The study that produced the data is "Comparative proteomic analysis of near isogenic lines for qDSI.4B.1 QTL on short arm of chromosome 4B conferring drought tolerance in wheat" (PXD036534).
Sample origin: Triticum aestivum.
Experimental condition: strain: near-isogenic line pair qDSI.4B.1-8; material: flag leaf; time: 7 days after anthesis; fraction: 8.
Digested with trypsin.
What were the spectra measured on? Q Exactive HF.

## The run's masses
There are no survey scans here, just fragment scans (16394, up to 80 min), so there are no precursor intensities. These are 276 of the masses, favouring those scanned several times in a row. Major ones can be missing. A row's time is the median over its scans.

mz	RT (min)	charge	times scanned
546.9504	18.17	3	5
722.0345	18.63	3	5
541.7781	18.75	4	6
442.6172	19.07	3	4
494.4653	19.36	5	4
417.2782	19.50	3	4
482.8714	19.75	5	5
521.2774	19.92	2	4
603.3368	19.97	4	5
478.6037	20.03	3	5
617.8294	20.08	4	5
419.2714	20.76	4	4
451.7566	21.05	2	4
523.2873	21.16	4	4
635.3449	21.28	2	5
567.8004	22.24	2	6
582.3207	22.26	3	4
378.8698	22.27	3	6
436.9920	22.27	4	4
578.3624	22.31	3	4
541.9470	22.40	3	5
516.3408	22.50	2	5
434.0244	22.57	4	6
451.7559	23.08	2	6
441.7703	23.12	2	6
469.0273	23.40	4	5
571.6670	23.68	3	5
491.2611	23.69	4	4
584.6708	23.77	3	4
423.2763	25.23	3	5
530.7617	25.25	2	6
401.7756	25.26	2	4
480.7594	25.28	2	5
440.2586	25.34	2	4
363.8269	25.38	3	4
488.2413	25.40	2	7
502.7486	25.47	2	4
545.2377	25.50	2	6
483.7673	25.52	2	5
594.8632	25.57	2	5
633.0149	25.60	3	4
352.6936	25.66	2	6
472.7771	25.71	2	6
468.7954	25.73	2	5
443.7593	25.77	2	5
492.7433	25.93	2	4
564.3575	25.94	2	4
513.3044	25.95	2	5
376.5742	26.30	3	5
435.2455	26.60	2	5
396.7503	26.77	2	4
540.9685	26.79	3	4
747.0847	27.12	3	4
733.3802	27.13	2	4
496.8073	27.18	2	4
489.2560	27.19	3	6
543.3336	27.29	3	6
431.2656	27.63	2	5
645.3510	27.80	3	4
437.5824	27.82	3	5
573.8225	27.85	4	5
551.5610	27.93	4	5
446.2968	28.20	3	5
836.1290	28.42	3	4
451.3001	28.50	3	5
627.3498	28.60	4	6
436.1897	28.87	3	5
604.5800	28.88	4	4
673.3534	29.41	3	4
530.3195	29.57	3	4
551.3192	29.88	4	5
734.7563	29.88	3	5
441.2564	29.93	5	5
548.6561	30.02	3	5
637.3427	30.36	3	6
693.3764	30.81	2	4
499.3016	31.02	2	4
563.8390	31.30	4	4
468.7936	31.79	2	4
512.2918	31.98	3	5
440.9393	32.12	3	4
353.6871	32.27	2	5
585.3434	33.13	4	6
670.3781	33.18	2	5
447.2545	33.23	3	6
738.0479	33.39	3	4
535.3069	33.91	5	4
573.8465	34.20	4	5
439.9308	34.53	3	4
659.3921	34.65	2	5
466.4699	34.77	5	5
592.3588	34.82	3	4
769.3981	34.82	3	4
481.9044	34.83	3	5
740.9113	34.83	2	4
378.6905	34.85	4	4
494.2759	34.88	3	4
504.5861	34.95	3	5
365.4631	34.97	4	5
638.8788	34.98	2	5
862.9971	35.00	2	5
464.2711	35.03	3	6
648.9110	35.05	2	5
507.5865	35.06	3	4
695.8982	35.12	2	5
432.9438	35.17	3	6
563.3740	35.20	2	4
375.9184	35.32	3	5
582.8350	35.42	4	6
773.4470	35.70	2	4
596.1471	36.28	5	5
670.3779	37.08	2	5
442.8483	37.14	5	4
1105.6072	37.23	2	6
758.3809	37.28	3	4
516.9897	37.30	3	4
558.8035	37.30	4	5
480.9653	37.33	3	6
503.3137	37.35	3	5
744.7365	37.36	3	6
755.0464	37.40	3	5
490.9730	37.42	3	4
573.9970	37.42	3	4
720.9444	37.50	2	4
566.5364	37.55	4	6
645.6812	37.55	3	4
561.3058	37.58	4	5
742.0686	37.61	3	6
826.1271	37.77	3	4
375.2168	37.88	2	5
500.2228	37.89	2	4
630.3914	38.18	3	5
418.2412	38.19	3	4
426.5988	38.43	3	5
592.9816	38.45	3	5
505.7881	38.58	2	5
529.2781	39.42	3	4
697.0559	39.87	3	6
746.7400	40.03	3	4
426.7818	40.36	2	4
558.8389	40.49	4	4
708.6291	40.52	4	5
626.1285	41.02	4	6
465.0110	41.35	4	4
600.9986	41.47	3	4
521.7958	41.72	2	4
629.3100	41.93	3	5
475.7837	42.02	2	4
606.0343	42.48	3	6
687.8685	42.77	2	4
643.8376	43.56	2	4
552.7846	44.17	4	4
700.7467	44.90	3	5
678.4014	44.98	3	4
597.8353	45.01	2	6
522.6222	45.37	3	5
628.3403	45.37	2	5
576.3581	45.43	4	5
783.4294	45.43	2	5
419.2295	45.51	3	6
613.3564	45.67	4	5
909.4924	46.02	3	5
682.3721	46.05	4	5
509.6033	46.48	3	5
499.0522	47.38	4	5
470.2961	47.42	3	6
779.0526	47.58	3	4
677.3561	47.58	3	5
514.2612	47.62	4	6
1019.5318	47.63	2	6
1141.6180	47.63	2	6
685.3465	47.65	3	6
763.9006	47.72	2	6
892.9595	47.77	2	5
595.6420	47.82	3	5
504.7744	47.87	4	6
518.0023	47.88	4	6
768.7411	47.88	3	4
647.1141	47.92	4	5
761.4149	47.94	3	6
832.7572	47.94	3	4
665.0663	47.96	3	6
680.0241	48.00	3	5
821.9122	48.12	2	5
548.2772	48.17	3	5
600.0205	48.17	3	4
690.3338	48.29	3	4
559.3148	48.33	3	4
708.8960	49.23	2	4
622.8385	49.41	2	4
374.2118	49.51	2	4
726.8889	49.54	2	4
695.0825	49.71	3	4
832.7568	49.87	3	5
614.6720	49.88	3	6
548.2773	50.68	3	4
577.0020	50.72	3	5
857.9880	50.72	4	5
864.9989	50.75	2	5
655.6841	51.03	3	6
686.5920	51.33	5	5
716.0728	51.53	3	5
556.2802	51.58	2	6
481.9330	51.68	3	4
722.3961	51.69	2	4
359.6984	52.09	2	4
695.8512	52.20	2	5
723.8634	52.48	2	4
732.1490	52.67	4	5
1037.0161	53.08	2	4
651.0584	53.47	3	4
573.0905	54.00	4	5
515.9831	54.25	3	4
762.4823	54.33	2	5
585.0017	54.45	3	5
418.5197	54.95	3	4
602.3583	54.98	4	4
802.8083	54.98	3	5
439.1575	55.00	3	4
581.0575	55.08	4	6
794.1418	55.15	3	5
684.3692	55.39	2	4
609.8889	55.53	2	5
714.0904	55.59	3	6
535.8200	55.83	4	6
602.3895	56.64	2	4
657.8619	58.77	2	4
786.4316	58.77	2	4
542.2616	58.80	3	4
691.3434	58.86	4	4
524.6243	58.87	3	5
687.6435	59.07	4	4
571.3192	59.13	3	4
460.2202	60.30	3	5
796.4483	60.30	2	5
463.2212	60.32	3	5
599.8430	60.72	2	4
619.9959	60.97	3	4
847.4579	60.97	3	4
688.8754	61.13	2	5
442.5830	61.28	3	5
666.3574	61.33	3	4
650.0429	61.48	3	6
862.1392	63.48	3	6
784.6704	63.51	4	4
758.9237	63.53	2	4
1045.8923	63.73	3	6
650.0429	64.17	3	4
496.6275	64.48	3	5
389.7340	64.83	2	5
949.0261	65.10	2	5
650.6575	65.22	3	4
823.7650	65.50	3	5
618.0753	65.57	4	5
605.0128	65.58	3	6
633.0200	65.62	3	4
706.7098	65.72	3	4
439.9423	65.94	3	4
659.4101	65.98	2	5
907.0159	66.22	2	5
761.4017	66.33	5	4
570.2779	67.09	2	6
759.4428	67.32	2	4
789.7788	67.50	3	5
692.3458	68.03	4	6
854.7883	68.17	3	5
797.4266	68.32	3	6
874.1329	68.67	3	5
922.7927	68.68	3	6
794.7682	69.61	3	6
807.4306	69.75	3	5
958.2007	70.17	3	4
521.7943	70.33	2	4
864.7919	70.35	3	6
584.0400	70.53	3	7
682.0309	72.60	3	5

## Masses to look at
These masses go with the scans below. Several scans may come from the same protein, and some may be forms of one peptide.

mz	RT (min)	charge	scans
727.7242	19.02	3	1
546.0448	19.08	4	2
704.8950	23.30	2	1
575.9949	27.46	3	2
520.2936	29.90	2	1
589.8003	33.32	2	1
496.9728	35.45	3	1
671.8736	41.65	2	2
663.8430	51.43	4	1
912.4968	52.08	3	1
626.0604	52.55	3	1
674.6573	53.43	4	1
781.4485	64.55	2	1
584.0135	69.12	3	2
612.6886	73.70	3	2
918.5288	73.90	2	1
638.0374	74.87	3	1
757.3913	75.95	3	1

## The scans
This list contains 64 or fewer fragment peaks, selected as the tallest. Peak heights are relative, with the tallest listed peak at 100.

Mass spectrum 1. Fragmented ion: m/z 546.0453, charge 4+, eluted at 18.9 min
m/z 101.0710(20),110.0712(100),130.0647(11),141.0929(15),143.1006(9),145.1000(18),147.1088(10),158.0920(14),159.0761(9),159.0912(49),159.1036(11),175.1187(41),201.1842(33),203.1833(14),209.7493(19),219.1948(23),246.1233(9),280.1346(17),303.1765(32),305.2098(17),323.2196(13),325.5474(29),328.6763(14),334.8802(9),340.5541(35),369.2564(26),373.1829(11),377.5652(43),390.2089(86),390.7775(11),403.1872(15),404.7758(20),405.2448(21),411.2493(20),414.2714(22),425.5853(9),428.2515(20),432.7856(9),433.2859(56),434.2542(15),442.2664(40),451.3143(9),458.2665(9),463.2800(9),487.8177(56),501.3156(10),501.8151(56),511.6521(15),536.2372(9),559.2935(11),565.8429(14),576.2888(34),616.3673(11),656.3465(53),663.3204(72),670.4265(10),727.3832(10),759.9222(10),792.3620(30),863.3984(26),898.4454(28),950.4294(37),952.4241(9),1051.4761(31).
Suggested sequence: [+304.2054]-K[+304.2054]AGHQTSAESWGTGR
Match confidence: 99%
From: Large ribosomal subunit protein uL4 C-terminal domain-containing protein (CFC21_007466, A0A9R1IRE6)
Identified fragments:
immonium Q	101.0710
immonium H	110.0712
y1-NH3	158.0920
int. SA	159.0761
immonium W	159.0912
y1	175.1187
y5-NH3^2	280.1346
tag ion	305.2098
b4^3	334.8802
b1^2	369.2564
y4-NH3	373.1829
b5^3	377.5652
y4	390.2089
b2^2	404.7758
b6^3	411.2493
b3^2	433.2859
b4^2	501.8151
b5^2	565.8429
y5	576.2888
b6^2	616.3673
y6	663.3204
b9^2	759.9222
y7	792.3620
y8	863.3984
y9	950.4294
y10	1051.4761

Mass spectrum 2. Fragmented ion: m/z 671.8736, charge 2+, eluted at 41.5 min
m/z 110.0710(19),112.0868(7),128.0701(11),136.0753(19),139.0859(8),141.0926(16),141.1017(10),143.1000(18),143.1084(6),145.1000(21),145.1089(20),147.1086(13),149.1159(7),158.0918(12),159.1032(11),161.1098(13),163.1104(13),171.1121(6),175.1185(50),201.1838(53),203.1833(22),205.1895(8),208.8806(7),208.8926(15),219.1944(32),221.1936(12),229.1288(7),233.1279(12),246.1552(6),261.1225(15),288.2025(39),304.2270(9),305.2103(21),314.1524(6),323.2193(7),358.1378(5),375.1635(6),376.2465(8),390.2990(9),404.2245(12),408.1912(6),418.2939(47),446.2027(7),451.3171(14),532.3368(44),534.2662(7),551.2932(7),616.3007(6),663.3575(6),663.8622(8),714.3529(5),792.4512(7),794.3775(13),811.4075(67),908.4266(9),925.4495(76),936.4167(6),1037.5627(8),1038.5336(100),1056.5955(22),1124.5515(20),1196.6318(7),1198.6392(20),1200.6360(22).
Suggested sequence: [+304.2054]-LNPYFGTAR
Match confidence: 99%
From: Large ribosomal subunit protein uL4 C-terminal domain-containing protein (CFC21_007466, A0A9R1IRE6)
Identified fragments:
immonium R-NH3	112.0868
immonium Y	136.0753
y1-NH3	158.0918
y1	175.1185
y2-NH3	229.1288
y2	246.1552
tag ion	305.2103
int. NPY	375.1635
a1	390.2990
y4	404.2245
int. PYF	408.1912
b1	418.2939
b2	532.3368
y5-NH3	534.2662
y5	551.2932
precursor-NH3^2	663.3575
precursor-NH3^2 M+1	663.8622
y6	714.3529
b4	792.4512
y7-NH3	794.3775
y7	811.4075
y8-NH3	908.4266
y8	925.4495

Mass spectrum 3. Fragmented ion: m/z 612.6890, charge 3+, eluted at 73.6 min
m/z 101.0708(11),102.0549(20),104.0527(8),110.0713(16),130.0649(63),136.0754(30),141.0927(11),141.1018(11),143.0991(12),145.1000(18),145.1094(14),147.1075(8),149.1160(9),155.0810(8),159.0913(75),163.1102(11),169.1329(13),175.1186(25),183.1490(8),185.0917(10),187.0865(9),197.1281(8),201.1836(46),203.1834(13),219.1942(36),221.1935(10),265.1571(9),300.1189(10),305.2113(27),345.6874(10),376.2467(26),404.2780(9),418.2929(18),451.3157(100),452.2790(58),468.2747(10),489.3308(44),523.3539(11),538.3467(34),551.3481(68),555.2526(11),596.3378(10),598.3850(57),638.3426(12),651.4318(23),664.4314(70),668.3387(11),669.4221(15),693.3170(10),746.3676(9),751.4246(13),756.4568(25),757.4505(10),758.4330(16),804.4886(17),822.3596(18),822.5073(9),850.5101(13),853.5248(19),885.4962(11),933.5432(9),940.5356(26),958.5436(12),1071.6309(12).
Suggested sequence: [+304.2054]-FVIWTESAFK[+304.2054]
Match confidence: 99%
From: Large ribosomal subunit protein uL4 C-terminal domain-containing protein (CFC21_007466, A0A9R1IRE6)
Identified fragments:
immonium E	102.0549
immonium W	159.0913
tag ion	305.2113
y1	451.3157
b1	452.2790
a2	523.3539
b2	551.3481
y2	598.3850
b3	664.4314
y3	669.4221
y4	756.4568
b4	850.5101
y5	885.4962
b5-H2O	933.5432

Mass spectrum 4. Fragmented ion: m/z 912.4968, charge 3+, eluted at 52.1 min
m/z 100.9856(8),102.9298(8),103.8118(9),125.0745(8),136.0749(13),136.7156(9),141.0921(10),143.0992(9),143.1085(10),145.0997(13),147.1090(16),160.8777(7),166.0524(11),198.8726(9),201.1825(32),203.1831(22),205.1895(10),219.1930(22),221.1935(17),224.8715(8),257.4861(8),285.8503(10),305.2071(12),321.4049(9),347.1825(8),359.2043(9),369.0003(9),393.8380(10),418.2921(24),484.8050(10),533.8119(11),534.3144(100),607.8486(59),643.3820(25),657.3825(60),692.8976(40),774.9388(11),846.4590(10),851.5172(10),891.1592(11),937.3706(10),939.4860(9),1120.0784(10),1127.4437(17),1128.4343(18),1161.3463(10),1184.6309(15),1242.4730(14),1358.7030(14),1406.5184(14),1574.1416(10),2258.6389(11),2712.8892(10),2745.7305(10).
Suggested sequence: unassigned

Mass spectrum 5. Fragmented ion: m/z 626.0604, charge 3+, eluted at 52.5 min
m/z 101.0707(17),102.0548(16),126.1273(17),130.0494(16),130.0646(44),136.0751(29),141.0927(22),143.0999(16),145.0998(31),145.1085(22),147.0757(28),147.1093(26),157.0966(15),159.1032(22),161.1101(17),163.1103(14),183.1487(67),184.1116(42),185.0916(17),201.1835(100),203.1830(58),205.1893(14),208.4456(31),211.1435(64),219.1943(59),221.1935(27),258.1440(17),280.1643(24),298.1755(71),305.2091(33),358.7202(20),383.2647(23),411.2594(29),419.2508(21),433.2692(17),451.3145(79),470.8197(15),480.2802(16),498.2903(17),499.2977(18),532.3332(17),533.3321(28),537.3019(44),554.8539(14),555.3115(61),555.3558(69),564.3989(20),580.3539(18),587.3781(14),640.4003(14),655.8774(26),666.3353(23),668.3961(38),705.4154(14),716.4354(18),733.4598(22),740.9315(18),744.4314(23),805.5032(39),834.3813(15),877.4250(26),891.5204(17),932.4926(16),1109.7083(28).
Suggested sequence: no reliable match

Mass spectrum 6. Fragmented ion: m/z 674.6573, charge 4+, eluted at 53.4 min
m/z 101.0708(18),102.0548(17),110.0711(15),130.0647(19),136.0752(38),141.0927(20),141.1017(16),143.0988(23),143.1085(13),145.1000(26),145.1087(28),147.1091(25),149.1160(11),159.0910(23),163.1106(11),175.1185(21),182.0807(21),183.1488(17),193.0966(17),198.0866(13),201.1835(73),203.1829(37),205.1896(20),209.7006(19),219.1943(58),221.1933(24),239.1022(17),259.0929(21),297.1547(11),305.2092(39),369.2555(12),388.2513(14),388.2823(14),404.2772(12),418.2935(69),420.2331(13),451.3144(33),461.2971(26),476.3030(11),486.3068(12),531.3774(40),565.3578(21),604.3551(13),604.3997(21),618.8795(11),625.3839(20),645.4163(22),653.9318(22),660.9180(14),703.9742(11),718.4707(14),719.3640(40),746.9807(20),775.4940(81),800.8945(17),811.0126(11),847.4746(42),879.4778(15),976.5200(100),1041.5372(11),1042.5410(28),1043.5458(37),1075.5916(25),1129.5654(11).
Suggested sequence: [+304.2054]-LINSDEVQSVVK[+304.2054]PINK[+304.2054]
Match confidence: 99%
From: Large ribosomal subunit protein uL4 C-terminal domain-containing protein (CFC21_007466, A0A9R1IRE6)
Identified fragments:
immonium Q	101.0708
immonium E	102.0548
tag ion	305.2092
y4^2	388.2513
b1	418.2935
y1	451.3144
b2	531.3774
y2	565.3578
y5^2	604.3997
b3	645.4163
y6^2	653.9318
int. SVVK[+304.2054]	718.4707
y8^2	746.9807
y4	775.4940
y9^2	811.0126
b5	847.4746
b6	976.5200
b7	1075.5916

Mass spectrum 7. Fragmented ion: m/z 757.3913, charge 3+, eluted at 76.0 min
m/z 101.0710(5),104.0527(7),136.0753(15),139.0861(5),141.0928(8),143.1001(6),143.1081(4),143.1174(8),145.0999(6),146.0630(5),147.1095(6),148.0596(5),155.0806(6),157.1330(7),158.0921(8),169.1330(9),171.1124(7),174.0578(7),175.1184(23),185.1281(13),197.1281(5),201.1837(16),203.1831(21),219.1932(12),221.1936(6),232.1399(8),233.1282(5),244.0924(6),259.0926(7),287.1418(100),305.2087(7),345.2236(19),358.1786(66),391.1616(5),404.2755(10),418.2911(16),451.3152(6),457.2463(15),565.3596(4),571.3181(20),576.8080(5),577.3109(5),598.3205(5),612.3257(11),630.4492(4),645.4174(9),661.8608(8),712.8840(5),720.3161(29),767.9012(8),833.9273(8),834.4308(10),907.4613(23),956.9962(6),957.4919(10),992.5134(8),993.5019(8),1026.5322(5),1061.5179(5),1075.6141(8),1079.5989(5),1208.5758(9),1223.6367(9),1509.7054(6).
Suggested sequence: [+42.0106]-MLAVFDQTVAK[+304.2054]C[+45.9877]PEGLR
Match confidence: 99%
From: DUF3700 domain-containing protein (CFC21_073486, A0A9R1HMX2)
Identified fragments:
immonium Q	101.0710
immonium M	104.0527
int. AV-CO	143.1174
a1	146.0630
int. LA-CO	157.1330
y1-NH3	158.0921
int. AV	171.1124
b1	174.0578
y1	175.1184
int. LA	185.1281
int. DQ	244.0924
b2	287.1418
tag ion	305.2087
y3	345.2236
b3	358.1786
int. FDQ	391.1616
b4	457.2463
y5	571.3181
y7^2	576.8080
y7^2 M+1	577.3109
y8^2	612.3257
y9^2	661.8608
y6	720.3161
y11-NH3^2	767.9012
y12^2	833.9273
y12^2 M+1	834.4308
y13^2	907.4613
y14^2	956.9962
y14^2 M+1	957.4919
y15^2	992.5134

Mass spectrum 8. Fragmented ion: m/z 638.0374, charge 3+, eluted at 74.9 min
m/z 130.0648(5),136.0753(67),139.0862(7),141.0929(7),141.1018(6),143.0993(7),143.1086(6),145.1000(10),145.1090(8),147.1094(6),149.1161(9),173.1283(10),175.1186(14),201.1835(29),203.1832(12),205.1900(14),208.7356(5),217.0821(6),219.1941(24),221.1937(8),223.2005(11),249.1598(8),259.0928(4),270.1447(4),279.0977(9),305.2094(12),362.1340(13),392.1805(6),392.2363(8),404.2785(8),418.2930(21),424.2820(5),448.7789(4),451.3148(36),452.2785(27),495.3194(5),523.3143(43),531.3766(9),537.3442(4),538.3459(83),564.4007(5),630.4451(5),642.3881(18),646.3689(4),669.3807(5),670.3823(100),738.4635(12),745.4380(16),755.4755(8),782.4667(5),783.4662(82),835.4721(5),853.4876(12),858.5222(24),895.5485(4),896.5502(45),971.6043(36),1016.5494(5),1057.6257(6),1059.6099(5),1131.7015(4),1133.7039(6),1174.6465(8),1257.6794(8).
Suggested sequence: [+304.2054]-FAFILYDTVSK[+304.2054]
Match confidence: 99%
From: DUF3700 domain-containing protein (CFC21_073486, A0A9R1HMX2)
Identified fragments:
immonium Y	136.0753
int. DT	217.0821
int. YD	279.0977
tag ion	305.2094
int. LYD	392.1805
a1	424.2820
y1	451.3148
b1	452.2785
a2	495.3194
b2	523.3143
y2	538.3459
a3	642.3881
b3	670.3823
y4	738.4635
a4	755.4755
b4	783.4662
y5-H2O	835.4721
y5	853.4876
b5	896.5502
y6	1016.5494
b6	1059.6099
b7	1174.6465
b8-H2O	1257.6794

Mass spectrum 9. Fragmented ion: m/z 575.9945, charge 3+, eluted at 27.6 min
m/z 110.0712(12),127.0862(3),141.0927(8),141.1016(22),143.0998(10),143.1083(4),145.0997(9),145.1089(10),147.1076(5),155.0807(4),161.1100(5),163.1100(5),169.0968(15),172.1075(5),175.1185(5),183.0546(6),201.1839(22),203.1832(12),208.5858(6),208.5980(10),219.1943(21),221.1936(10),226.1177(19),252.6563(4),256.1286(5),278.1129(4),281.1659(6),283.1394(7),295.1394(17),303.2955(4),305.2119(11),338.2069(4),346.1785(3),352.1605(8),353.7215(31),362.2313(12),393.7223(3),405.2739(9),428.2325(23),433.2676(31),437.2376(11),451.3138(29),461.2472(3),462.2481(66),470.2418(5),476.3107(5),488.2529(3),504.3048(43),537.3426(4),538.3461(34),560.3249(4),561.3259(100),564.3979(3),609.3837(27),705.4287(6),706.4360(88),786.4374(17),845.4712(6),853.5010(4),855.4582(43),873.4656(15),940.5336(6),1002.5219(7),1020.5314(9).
Suggested sequence: [+304.2054]-GAAGPQSFPASK[+304.2054]
Match confidence: 99%
From: FRIGIDA-like protein (LOC123077515, A0A3B6GSN8)
Identified fragments:
int. GP-CO	127.0862
int. PA-CO	141.1016
int. GP	155.0807
int. PA	169.0968
int. PQ	226.1177
int. PAS	256.1286
int. GPQ	283.1394
tag ion	305.2119
y4^2	353.7215
b1	362.2313
a2	405.2739
b2	433.2676
y1	451.3138
a3	476.3107
b3	504.3048
y2	538.3461
b4	561.3259
y3	609.3837
y4	706.4360
b6	786.4374
a7	845.4712
y5	853.5010
b7-H2O	855.4582
b7	873.4656
y6	940.5336
b8-H2O	1002.5219
b8	1020.5314

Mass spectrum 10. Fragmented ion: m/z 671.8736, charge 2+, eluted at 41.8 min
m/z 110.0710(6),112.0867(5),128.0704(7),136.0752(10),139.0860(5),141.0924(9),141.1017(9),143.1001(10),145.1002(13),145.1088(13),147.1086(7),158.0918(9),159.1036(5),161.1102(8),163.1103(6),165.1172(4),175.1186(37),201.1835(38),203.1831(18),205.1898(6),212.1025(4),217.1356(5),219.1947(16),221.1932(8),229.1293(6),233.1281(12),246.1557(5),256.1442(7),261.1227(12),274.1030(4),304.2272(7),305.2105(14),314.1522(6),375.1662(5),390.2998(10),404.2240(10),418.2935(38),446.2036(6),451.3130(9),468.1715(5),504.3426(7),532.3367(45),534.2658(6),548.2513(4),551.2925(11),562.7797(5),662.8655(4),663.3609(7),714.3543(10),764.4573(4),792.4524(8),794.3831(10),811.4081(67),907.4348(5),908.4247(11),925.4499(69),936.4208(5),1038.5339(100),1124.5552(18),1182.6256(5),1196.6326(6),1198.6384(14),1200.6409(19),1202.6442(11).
Same precursor as scan 2 and at about the same time. Recurring here: that scan's b4, y1, y2, y4, y5, y6, y7 and y8.
Suggested sequence: [+304.2054]-LNPYFGTAR
Match confidence: 99%
From: Large ribosomal subunit protein uL4 C-terminal domain-containing protein (CFC21_007466, A0A9R1IRE6)
Identified fragments:
immonium R-NH3	112.0867
immonium Y	136.0752
y1-NH3	158.0918
y1	175.1186
int. NP	212.1025
y2-NH3	229.1293
int. PY-CO	233.1281
y2	246.1557
int. PY	261.1227
tag ion	305.2105
int. NPY	375.1662
a1	390.2998
y4	404.2240
b1	418.2935
a2	504.3426
b2	532.3367
y5-NH3	534.2658
y5	551.2925
precursor-H2O^2	662.8655
precursor-NH3^2	663.3609
y6	714.3543
a4	764.4573
b4	792.4524
y7-NH3	794.3831
y7	811.4081
y8-H2O	907.4348
y8-NH3	908.4247
y8	925.4499

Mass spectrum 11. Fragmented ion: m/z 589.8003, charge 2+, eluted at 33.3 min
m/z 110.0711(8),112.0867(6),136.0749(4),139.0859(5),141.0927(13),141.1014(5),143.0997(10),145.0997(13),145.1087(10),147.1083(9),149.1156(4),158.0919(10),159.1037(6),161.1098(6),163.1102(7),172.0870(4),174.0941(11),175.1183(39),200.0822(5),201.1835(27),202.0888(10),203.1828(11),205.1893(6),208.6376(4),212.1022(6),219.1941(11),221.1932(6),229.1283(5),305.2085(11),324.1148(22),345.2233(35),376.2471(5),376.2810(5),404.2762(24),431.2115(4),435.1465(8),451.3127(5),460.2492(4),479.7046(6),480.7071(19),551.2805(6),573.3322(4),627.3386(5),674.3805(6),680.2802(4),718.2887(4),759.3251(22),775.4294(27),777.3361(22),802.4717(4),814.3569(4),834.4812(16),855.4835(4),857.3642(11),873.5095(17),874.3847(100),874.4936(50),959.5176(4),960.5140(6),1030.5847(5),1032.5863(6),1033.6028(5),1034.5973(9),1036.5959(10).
Suggested sequence: [+304.2054]-PPNLEC[+45.9877]R
Match confidence: 95%
From: S1 motif domain-containing protein (CAMPLR22A2D_LOCUS735, A0A9R1EPM2)
Identified fragments:
immonium R-NH3	112.0867
y1-NH3	158.0919
y1	175.1183
y2	324.1148
y3-H2O	435.1465
y5	680.2802
y6-H2O	759.3251
y6	777.3361
b5	855.4835

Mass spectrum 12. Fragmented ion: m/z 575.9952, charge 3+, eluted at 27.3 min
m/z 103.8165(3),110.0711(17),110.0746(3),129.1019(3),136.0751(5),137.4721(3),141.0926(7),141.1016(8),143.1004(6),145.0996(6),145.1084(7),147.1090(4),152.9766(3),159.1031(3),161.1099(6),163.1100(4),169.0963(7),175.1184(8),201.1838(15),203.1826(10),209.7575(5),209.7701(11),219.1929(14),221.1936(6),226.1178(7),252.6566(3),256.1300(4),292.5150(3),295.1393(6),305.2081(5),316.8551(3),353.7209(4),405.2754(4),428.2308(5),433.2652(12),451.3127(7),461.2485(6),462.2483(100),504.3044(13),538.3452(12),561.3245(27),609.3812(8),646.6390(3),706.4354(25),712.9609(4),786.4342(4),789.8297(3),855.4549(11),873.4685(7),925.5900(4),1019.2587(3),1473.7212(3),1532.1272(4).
Same precursor as scan 9 and at about the same time. The peaks in common include that scan's b4, b6, b7, y1, y2, y3, y4 and y4^2.
Suggested sequence: [+304.2054]-GAAGPQSFPASK[+304.2054]
Match confidence: 99%
From: FRIGIDA-like protein (LOC123077515, A0A3B6GSN8)
Identified fragments:
int. AGP	226.1178
tag ion	305.2081
y4^2	353.7209
a2	405.2754
b2	433.2652
y1	451.3127
b3	504.3044
y2	538.3452
b4	561.3245
y3	609.3812
y4	706.4354
b6	786.4342
b7-H2O	855.4549
b7	873.4685

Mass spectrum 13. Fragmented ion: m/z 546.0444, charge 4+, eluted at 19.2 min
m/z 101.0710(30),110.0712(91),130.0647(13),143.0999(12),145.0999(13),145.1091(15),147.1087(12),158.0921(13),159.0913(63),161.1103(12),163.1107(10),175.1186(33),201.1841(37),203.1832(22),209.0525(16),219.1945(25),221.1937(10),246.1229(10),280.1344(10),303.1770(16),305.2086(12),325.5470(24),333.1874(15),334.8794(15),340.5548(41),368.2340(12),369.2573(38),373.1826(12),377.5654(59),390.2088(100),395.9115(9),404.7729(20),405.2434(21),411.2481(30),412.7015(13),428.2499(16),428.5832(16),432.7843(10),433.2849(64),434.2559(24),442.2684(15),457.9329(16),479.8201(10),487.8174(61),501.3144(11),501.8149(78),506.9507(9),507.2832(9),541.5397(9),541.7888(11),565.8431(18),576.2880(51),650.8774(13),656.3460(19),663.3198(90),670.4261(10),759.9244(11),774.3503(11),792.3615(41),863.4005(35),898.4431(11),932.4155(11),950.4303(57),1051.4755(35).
The same precursor as scan 1 and at about the same time. Shared peaks include that scan's y1, y4, y5, y6, y7, y8, y9 and y10.
Suggested sequence: [+304.2054]-K[+304.2054]AGHQTSAESWGTGR
Match confidence: 99%
From: Large ribosomal subunit protein uL4 C-terminal domain-containing protein (CFC21_007466, A0A9R1IRE6)
Identified fragments:
immonium Q	101.0710
immonium H	110.0712
y1-NH3	158.0921
immonium W	159.0913
y1	175.1186
y5-NH3^2	280.1344
tag ion	305.2086
y3	333.1874
b4^3	334.8794
b1^2	369.2573
y4-NH3	373.1826
b5^3	377.5654
y4	390.2088
b2^2	404.7729
b6^3	411.2481
b3^2	433.2849
b4^2	501.8149
b9^3	506.9507
b9^3 M+1	507.2832
precursor-H2O^4	541.5397
precursor-NH3^4	541.7888
b5^2	565.8431
y5	576.2880
b7-H2O^2	650.8774
y6	663.3198
b9^2	759.9244
y7-H2O	774.3503
y7	792.3615
y8	863.4005
y9-H2O	932.4155
y9	950.4303
y10	1051.4755

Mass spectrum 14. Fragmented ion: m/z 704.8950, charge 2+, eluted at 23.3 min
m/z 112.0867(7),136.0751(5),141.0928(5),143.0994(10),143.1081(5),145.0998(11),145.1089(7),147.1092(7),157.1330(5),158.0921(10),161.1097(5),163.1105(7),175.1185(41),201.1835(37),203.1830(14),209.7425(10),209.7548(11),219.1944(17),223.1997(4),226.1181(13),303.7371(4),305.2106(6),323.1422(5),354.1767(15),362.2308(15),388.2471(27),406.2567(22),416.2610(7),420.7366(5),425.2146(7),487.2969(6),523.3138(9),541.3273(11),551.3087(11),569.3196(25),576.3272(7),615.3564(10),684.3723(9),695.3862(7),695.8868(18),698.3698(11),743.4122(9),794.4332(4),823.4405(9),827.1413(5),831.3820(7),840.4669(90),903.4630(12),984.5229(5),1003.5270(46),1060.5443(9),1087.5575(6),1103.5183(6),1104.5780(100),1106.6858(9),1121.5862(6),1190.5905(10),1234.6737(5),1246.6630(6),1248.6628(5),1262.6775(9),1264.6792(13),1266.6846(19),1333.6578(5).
Suggested sequence: [+304.2054]-TYPQQAGAIR
Match confidence: 99%
From: Eukaryotic translation initiation factor 5A (CAMPLR22A2D_LOCUS2580, A0A3B6AYN5)
Identified fragments:
immonium R-NH3	112.0867
immonium Y	136.0751
y1-NH3	158.0921
y1	175.1185
int. PQ	226.1181
tag ion	305.2106
int. PQQ	354.1767
b1	406.2567
y4	416.2610
y8^2	420.7366
int. PQQA	425.2146
y5	487.2969
a2	541.3273
b2-H2O	551.3087
b2	569.3196
y6	615.3564
precursor-H2O^2	695.8868
y7	743.4122
b4	794.4332
y8-NH3	823.4405
y8	840.4669
y9	1003.5270
b8	1121.5862
b9	1234.6737

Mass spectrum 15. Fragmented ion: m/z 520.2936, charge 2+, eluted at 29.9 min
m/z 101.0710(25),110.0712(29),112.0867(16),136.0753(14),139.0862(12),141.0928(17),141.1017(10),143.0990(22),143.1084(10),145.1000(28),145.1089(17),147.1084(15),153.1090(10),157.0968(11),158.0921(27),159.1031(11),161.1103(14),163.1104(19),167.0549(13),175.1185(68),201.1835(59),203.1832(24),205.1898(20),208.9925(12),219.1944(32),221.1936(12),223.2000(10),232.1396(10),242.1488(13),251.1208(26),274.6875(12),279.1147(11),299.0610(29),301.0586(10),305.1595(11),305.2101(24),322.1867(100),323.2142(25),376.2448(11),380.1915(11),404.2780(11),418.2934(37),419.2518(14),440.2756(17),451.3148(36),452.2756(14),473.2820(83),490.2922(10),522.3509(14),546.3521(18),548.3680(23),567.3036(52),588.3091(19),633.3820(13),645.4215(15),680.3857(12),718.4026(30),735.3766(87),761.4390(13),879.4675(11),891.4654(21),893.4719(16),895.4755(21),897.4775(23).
Suggested sequence: unassigned

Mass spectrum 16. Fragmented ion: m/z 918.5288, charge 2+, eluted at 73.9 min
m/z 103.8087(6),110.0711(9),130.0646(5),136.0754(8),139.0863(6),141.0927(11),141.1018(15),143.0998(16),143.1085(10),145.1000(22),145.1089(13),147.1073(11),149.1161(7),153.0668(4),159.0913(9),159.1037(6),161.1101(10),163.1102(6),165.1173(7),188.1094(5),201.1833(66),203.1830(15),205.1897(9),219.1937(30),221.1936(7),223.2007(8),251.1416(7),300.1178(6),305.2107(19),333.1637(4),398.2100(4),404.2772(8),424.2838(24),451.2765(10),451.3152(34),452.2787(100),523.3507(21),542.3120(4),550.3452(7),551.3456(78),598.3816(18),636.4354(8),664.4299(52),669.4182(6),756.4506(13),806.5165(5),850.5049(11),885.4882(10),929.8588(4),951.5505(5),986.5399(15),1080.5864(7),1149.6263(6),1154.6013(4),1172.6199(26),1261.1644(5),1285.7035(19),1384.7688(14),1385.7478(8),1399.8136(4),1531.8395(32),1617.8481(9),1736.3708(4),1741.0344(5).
Same neutral mass as scan 3, at another charge and at about the same time. The peaks in common include that scan's b2, b3, b4, y1, y2, y3, y4 and y5.
Suggested sequence: [+304.2054]-FVIWTESAFK[+304.2054]
Match confidence: 99%
From: Large ribosomal subunit protein uL4 C-terminal domain-containing protein (CFC21_007466, A0A9R1IRE6)
Identified fragments:
immonium W	159.0913
tag ion	305.2107
a1	424.2838
y1	451.3152
b1	452.2787
a2	523.3507
b2	551.3456
y2	598.3816
a3	636.4354
b3	664.4299
y3	669.4182
y4	756.4506
b4	850.5049
y5	885.4882
b5	951.5505
y6	986.5399
b6	1080.5864
b7-H2O	1149.6263
y7-H2O	1154.6013
y7	1172.6199
y8	1285.7035
y9	1384.7688

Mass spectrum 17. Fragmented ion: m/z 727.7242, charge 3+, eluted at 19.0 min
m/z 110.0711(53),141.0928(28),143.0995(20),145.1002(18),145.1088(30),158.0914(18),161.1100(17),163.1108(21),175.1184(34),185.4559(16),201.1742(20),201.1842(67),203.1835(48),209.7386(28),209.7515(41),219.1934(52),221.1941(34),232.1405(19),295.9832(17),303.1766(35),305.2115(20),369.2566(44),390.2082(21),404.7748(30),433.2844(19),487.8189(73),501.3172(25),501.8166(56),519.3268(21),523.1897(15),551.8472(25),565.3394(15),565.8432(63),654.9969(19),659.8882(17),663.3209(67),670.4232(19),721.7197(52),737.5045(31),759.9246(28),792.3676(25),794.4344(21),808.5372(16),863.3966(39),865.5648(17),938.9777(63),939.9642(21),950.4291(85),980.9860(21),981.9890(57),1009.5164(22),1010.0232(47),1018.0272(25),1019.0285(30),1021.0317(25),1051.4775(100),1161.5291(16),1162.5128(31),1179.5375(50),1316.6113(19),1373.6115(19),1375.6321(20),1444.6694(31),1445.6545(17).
Same neutral mass as scan 1, in a different charge state and at about the same time. The peaks in common include scan 1's b9^2, y1, y4, y6, y7, y8, y9 and y10.
Suggested sequence: [+304.2054]-K[+304.2054]AGHQTSAESWGTGR
Match confidence: 99%
From: Large ribosomal subunit protein uL4 C-terminal domain-containing protein (CFC21_007466, A0A9R1IRE6)
Identified fragments:
immonium H	110.0711
y1-NH3	158.0914
y1	175.1184
y2	232.1405
tag ion	305.2115
b1^2	369.2566
y4	390.2082
b2^2	404.7748
b3^2	433.2844
b4^2	501.8166
b5^2	565.8432
b7^2	659.8882
y6	663.3209
precursor-H2O^3	721.7197
b1	737.5045
b9^2	759.9246
y7	792.3676
b10-H2O^2	794.4344
b2	808.5372
y8	863.3966
b3	865.5648
y9	950.4291
y10	1051.4775
y11-H2O	1161.5291
y11-NH3	1162.5128
y11	1179.5375
y12	1316.6113
y13	1373.6115
y14	1444.6694

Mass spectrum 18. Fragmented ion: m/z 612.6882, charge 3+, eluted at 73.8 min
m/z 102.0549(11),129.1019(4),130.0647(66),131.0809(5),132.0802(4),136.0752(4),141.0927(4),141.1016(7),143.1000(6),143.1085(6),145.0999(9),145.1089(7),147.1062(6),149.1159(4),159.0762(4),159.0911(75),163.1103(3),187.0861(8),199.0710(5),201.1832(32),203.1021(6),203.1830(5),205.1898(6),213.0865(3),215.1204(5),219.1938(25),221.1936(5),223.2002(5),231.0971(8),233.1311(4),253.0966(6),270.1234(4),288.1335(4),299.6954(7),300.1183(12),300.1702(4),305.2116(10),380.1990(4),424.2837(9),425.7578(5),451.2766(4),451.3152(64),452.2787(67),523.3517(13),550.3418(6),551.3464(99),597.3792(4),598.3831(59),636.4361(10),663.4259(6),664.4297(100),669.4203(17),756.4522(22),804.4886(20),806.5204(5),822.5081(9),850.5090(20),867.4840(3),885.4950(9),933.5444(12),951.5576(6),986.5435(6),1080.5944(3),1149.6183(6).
The same neutral mass as scan 16, in a different charge state and at about the same time. The peaks in common include that scan's b5, b6, y1, y2, y3, y4, y5 and y6.
Suggested sequence: [+304.2054]-FVIWTESAFK[+304.2054]
Match confidence: 99%
From: Large ribosomal subunit protein uL4 C-terminal domain-containing protein (CFC21_007466, A0A9R1IRE6)
Identified fragments:
immonium E	102.0549
int. SA-CO	131.0809
int. SA	159.0762
immonium W	159.0911
int. TE-CO	203.1021
int. TE-H2O	213.0865
int. TE	231.0971
int. WT-H2O	270.1234
int. WT	288.1335
y2^2	299.6954
int. IW	300.1702
tag ion	305.2116
a1	424.2837
y1	451.3152
b1	452.2787
a2	523.3517
b2	551.3464
y2	598.3831
a3	636.4361
b3	664.4297
y3	669.4203
y4	756.4522
a4	822.5081
b4	850.5090
y5-H2O	867.4840
y5	885.4950
b5-H2O	933.5444
b5	951.5576
y6	986.5435
b6	1080.5944
b7-H2O	1149.6183

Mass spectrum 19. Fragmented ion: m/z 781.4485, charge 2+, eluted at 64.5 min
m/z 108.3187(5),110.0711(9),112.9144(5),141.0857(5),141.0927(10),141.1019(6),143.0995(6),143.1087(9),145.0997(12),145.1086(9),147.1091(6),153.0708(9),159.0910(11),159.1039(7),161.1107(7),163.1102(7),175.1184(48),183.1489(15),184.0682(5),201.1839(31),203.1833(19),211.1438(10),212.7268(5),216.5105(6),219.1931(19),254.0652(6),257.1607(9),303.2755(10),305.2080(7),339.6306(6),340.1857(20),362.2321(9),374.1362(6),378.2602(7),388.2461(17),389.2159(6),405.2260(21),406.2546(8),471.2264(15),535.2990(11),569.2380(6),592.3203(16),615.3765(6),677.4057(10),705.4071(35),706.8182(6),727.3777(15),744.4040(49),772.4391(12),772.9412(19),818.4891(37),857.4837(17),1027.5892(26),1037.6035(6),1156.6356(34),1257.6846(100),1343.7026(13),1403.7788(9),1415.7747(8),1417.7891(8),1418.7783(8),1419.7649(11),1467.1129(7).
Suggested sequence: [+304.2054]-TEGLIPIEMVR
Match confidence: 99%
From: Thioredoxin-like protein CITRX, chloroplastic (CFC21_053182, A0A9R1GAE3)
Identified fragments:
y1	175.1184
int. IP-CO	183.1489
int. IP	211.1438
y2-NH3	257.1607
int. PIE	340.1857
a1	378.2602
y3	405.2260
b1	406.2546
int. PIEM	471.2264
b2	535.2990
b3	592.3203
a4	677.4057
b4	705.4071
y6-NH3	727.3777
y6	744.4040
precursor-H2O^2	772.4391
precursor-NH3^2	772.9412
b5	818.4891
y7	857.4837
y9	1027.5892
y10	1156.6356

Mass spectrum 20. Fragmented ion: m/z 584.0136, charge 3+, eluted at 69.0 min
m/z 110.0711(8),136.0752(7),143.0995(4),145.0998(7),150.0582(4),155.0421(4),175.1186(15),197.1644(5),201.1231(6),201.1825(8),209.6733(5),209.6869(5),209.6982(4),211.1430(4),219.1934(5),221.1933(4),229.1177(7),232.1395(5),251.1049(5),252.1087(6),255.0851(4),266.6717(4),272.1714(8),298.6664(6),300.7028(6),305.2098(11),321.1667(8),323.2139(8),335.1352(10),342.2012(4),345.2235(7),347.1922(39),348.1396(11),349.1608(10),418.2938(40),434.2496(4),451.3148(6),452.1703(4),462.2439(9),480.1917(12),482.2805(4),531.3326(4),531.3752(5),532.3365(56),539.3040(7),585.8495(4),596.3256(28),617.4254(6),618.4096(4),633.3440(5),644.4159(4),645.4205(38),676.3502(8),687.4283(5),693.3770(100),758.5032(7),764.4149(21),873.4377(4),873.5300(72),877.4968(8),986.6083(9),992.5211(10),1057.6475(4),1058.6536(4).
Suggested sequence: [+304.2054]-LNLLDLAPGGHLGR
Match confidence: 99%
From: Large ribosomal subunit protein uL4 C-terminal domain-containing protein (CFC21_007466, A0A9R1IRE6)
Identified fragments:
immonium H	110.0711
y1	175.1186
int. LD-CO	201.1231
int. LD	229.1177
y2	232.1395
int. GGH	252.1087
y6^2	298.6664
tag ion	305.2098
int. LLD	342.2012
y3	345.2235
y7^2	347.1922
int. PGGH	349.1608
b1	418.2938
int. PGGHL	462.2439
y4	482.2805
b2	532.3365
y5	539.3040
y6	596.3256
a3	617.4254
b3	645.4205
y7-NH3	676.3502
y7	693.3770
b4	758.5032
y8	764.4149
b5	873.5300
y9	877.4968
b6	986.6083
y10	992.5211
b7	1057.6475
b7 M+1	1058.6536

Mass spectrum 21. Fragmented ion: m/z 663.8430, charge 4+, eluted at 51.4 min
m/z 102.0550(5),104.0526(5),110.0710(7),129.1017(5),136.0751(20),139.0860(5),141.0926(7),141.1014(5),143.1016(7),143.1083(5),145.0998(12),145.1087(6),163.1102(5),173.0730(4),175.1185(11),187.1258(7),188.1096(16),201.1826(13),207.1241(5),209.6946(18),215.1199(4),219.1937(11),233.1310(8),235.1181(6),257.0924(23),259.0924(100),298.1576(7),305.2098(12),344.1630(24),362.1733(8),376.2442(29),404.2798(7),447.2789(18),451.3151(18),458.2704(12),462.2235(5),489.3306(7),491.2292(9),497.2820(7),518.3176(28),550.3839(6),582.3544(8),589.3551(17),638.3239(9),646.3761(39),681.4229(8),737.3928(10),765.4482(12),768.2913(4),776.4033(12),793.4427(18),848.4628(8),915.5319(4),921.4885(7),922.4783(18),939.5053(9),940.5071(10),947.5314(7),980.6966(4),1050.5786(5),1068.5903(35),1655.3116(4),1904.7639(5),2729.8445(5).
Suggested sequence: [+304.2054]-ALDGDM[+15.9949]ATDAAGVPMPHVMK[+304.2054] isolated at M+1
Match confidence: 70%
Alternative assignments: [+304.2054]-ALDGDMATDAAGVPM[+15.9949]PHVMK[+304.2054] isolated at M+1 (confidence 20%)
Too few site-determining ions to place the modification firmly.
From: Large ribosomal subunit protein uL4 C-terminal domain-containing protein (CFC21_007466, A0A9R1IRE6)
Identified fragments (best match):
immonium M	104.0526
immonium H	110.0710
tag ion	305.2098
b1	376.2442
y1	451.3151
y5^2	458.2704
b2	489.3306
y2	582.3544
y3	681.4229
b5	776.4033
y5	915.5319

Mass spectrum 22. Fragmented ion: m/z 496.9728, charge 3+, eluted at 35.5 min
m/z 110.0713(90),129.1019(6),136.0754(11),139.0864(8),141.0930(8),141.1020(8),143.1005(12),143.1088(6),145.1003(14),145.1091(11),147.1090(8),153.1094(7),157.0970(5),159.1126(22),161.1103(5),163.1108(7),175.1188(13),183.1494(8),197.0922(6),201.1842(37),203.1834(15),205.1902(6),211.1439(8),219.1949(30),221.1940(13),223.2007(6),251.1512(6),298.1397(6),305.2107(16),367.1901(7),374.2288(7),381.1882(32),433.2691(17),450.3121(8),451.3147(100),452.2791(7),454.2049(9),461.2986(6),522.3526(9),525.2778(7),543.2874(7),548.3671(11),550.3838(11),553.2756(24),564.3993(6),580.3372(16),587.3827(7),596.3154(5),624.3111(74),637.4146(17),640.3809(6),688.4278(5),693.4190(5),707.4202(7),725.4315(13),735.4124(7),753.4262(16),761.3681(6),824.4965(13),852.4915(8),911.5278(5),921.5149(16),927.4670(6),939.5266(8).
Suggested sequence: [+42.0106]-ATTARPLVSVK[+304.2054]
Match confidence: 99%
From: Large ribosomal subunit protein uL4 C-terminal domain-containing protein (CFC21_007466, A0A9R1IRE6)
Identified fragments:
b2-H2O	197.0922
b3-H2O	298.1397
tag ion	305.2107
y1	451.3147
b5-H2O	525.2778
b5	543.2874
y2	550.3838
y8^2	587.3827
y3	637.4146
y10^2	688.4278
a7	725.4315
b7-H2O	735.4124
b7	753.4262
a8	824.4965
b8	852.4915
a9	911.5278
b9-H2O	921.5149
b9	939.5266

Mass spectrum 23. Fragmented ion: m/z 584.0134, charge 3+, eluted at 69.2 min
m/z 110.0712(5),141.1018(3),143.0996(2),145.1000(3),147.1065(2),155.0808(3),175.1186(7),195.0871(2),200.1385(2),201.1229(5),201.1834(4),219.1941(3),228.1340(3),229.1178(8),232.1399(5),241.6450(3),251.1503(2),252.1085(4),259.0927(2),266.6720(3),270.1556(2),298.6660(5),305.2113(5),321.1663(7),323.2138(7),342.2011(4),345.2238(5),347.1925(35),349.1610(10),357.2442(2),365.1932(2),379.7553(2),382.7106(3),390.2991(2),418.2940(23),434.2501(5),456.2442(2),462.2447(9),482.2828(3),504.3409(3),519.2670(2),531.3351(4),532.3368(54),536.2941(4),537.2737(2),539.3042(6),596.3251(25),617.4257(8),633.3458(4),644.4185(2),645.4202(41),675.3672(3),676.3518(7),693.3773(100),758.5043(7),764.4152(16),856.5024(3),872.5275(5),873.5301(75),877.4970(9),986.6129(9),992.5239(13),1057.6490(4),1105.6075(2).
Same precursor as scan 20 and at about the same time. The peaks in common include that scan's y5, y6, y6^2, y7, y7^2, y8, y9 and y10.
Suggested sequence: [+304.2054]-LNLLDLAPGGHLGR
Match confidence: 99%
From: Large ribosomal subunit protein uL4 C-terminal domain-containing protein (CFC21_007466, A0A9R1IRE6)
Identified fragments:
immonium H	110.0712
int. PG	155.0808
y1	175.1186
int. GH	195.0871
int. NL-CO	200.1385
int. LD-CO	201.1229
int. NL	228.1340
int. LD	229.1178
y2	232.1399
y4^2	241.6450
int. HL	251.1503
int. GGH	252.1085
y5^2	270.1556
y6^2	298.6660
tag ion	305.2113
int. LLD	342.2011
y3	345.2238
y7^2	347.1925
int. PGGH	349.1610
int. GGHL	365.1932
y8^2	382.7106
a1	390.2991
b1	418.2940
int. NLLD	456.2442
int. PGGHL	462.2447
y4	482.2828
a2	504.3409
int. PGGHLG	519.2670
b2	532.3368
y5	539.3042
y6	596.3251
a3	617.4257
b3	645.4202
y7-NH3	676.3518
y7	693.3773
b4	758.5043
y8	764.4152
b5-NH3	856.5024
b5	873.5301
y9	877.4970
b6	986.6129
y10	992.5239
b7	1057.6490
y11	1105.6075

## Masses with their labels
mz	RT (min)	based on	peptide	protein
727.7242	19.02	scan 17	[+304.2054]-K[+304.2054]AGHQTSAESWGTGR	Large ribosomal subunit protein uL4 C-terminal domain-containing protein (A0A9R1IRE6)
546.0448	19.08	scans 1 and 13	[+304.2054]-K[+304.2054]AGHQTSAESWGTGR	Large ribosomal subunit protein uL4 C-terminal domain-containing protein (A0A9R1IRE6)
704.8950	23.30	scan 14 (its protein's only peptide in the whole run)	[+304.2054]-TYPQQAGAIR	Eukaryotic translation initiation factor 5A (A0A3B6AYN5) (rests on one peptide)
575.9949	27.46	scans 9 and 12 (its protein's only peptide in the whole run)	[+304.2054]-GAAGPQSFPASK[+304.2054]	FRIGIDA-like protein (A0A3B6GSN8) (rests on one peptide)
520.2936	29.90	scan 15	unlabelled	-
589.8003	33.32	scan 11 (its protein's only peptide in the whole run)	[+304.2054]-PPNLEC[+45.9877]R	S1 motif domain-containing protein (A0A9R1EPM2) (rests on one peptide)
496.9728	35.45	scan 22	[+42.0106]-ATTARPLVSVK[+304.2054]	Large ribosomal subunit protein uL4 C-terminal domain-containing protein (A0A9R1IRE6)
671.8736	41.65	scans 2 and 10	[+304.2054]-LNPYFGTAR	Large ribosomal subunit protein uL4 C-terminal domain-containing protein (A0A9R1IRE6)
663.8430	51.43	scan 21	[+304.2054]-ALDGDM[+15.9949]ATDAAGVPMPHVMK[+304.2054] isolated at M+1 (site uncertain)	Large ribosomal subunit protein uL4 C-terminal domain-containing protein (A0A9R1IRE6)
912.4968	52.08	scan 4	unlabelled	-
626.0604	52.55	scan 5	unlabelled	-
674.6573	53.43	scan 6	[+304.2054]-LINSDEVQSVVK[+304.2054]PINK[+304.2054]	Large ribosomal subunit protein uL4 C-terminal domain-containing protein (A0A9R1IRE6)
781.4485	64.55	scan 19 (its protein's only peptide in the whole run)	[+304.2054]-TEGLIPIEMVR	Thioredoxin-like protein CITRX, chloroplastic (A0A9R1GAE3) (rests on one peptide)
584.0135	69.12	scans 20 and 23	[+304.2054]-LNLLDLAPGGHLGR	Large ribosomal subunit protein uL4 C-terminal domain-containing protein (A0A9R1IRE6)
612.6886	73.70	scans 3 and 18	[+304.2054]-FVIWTESAFK[+304.2054]	Large ribosomal subunit protein uL4 C-terminal domain-containing protein (A0A9R1IRE6)
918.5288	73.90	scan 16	[+304.2054]-FVIWTESAFK[+304.2054]	Large ribosomal subunit protein uL4 C-terminal domain-containing protein (A0A9R1IRE6)
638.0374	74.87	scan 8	[+304.2054]-FAFILYDTVSK[+304.2054]	DUF3700 domain-containing protein (A0A9R1HMX2)
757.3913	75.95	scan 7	[+42.0106]-MLAVFDQTVAK[+304.2054]C[+45.9877]PEGLR	DUF3700 domain-containing protein (A0A9R1HMX2)

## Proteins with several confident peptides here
- Scans 1, 2, 3, 6, 10, 13, 16, 17, 18, 20, 21, 22 and 23: 7 peptides of Large ribosomal subunit protein uL4 C-terminal domain-containing protein (CFC21_007466, A0A9R1IRE6). These scans cover residues 2-32, 60-74, 239-262, 296-311 and 332-340 of its 404 residues.
- Scans 7 and 8: 2 peptides of DUF3700 domain-containing protein (CFC21_073486, A0A9R1HMX2). These scans cover residues 1-17 and 137-147 of its 255 residues.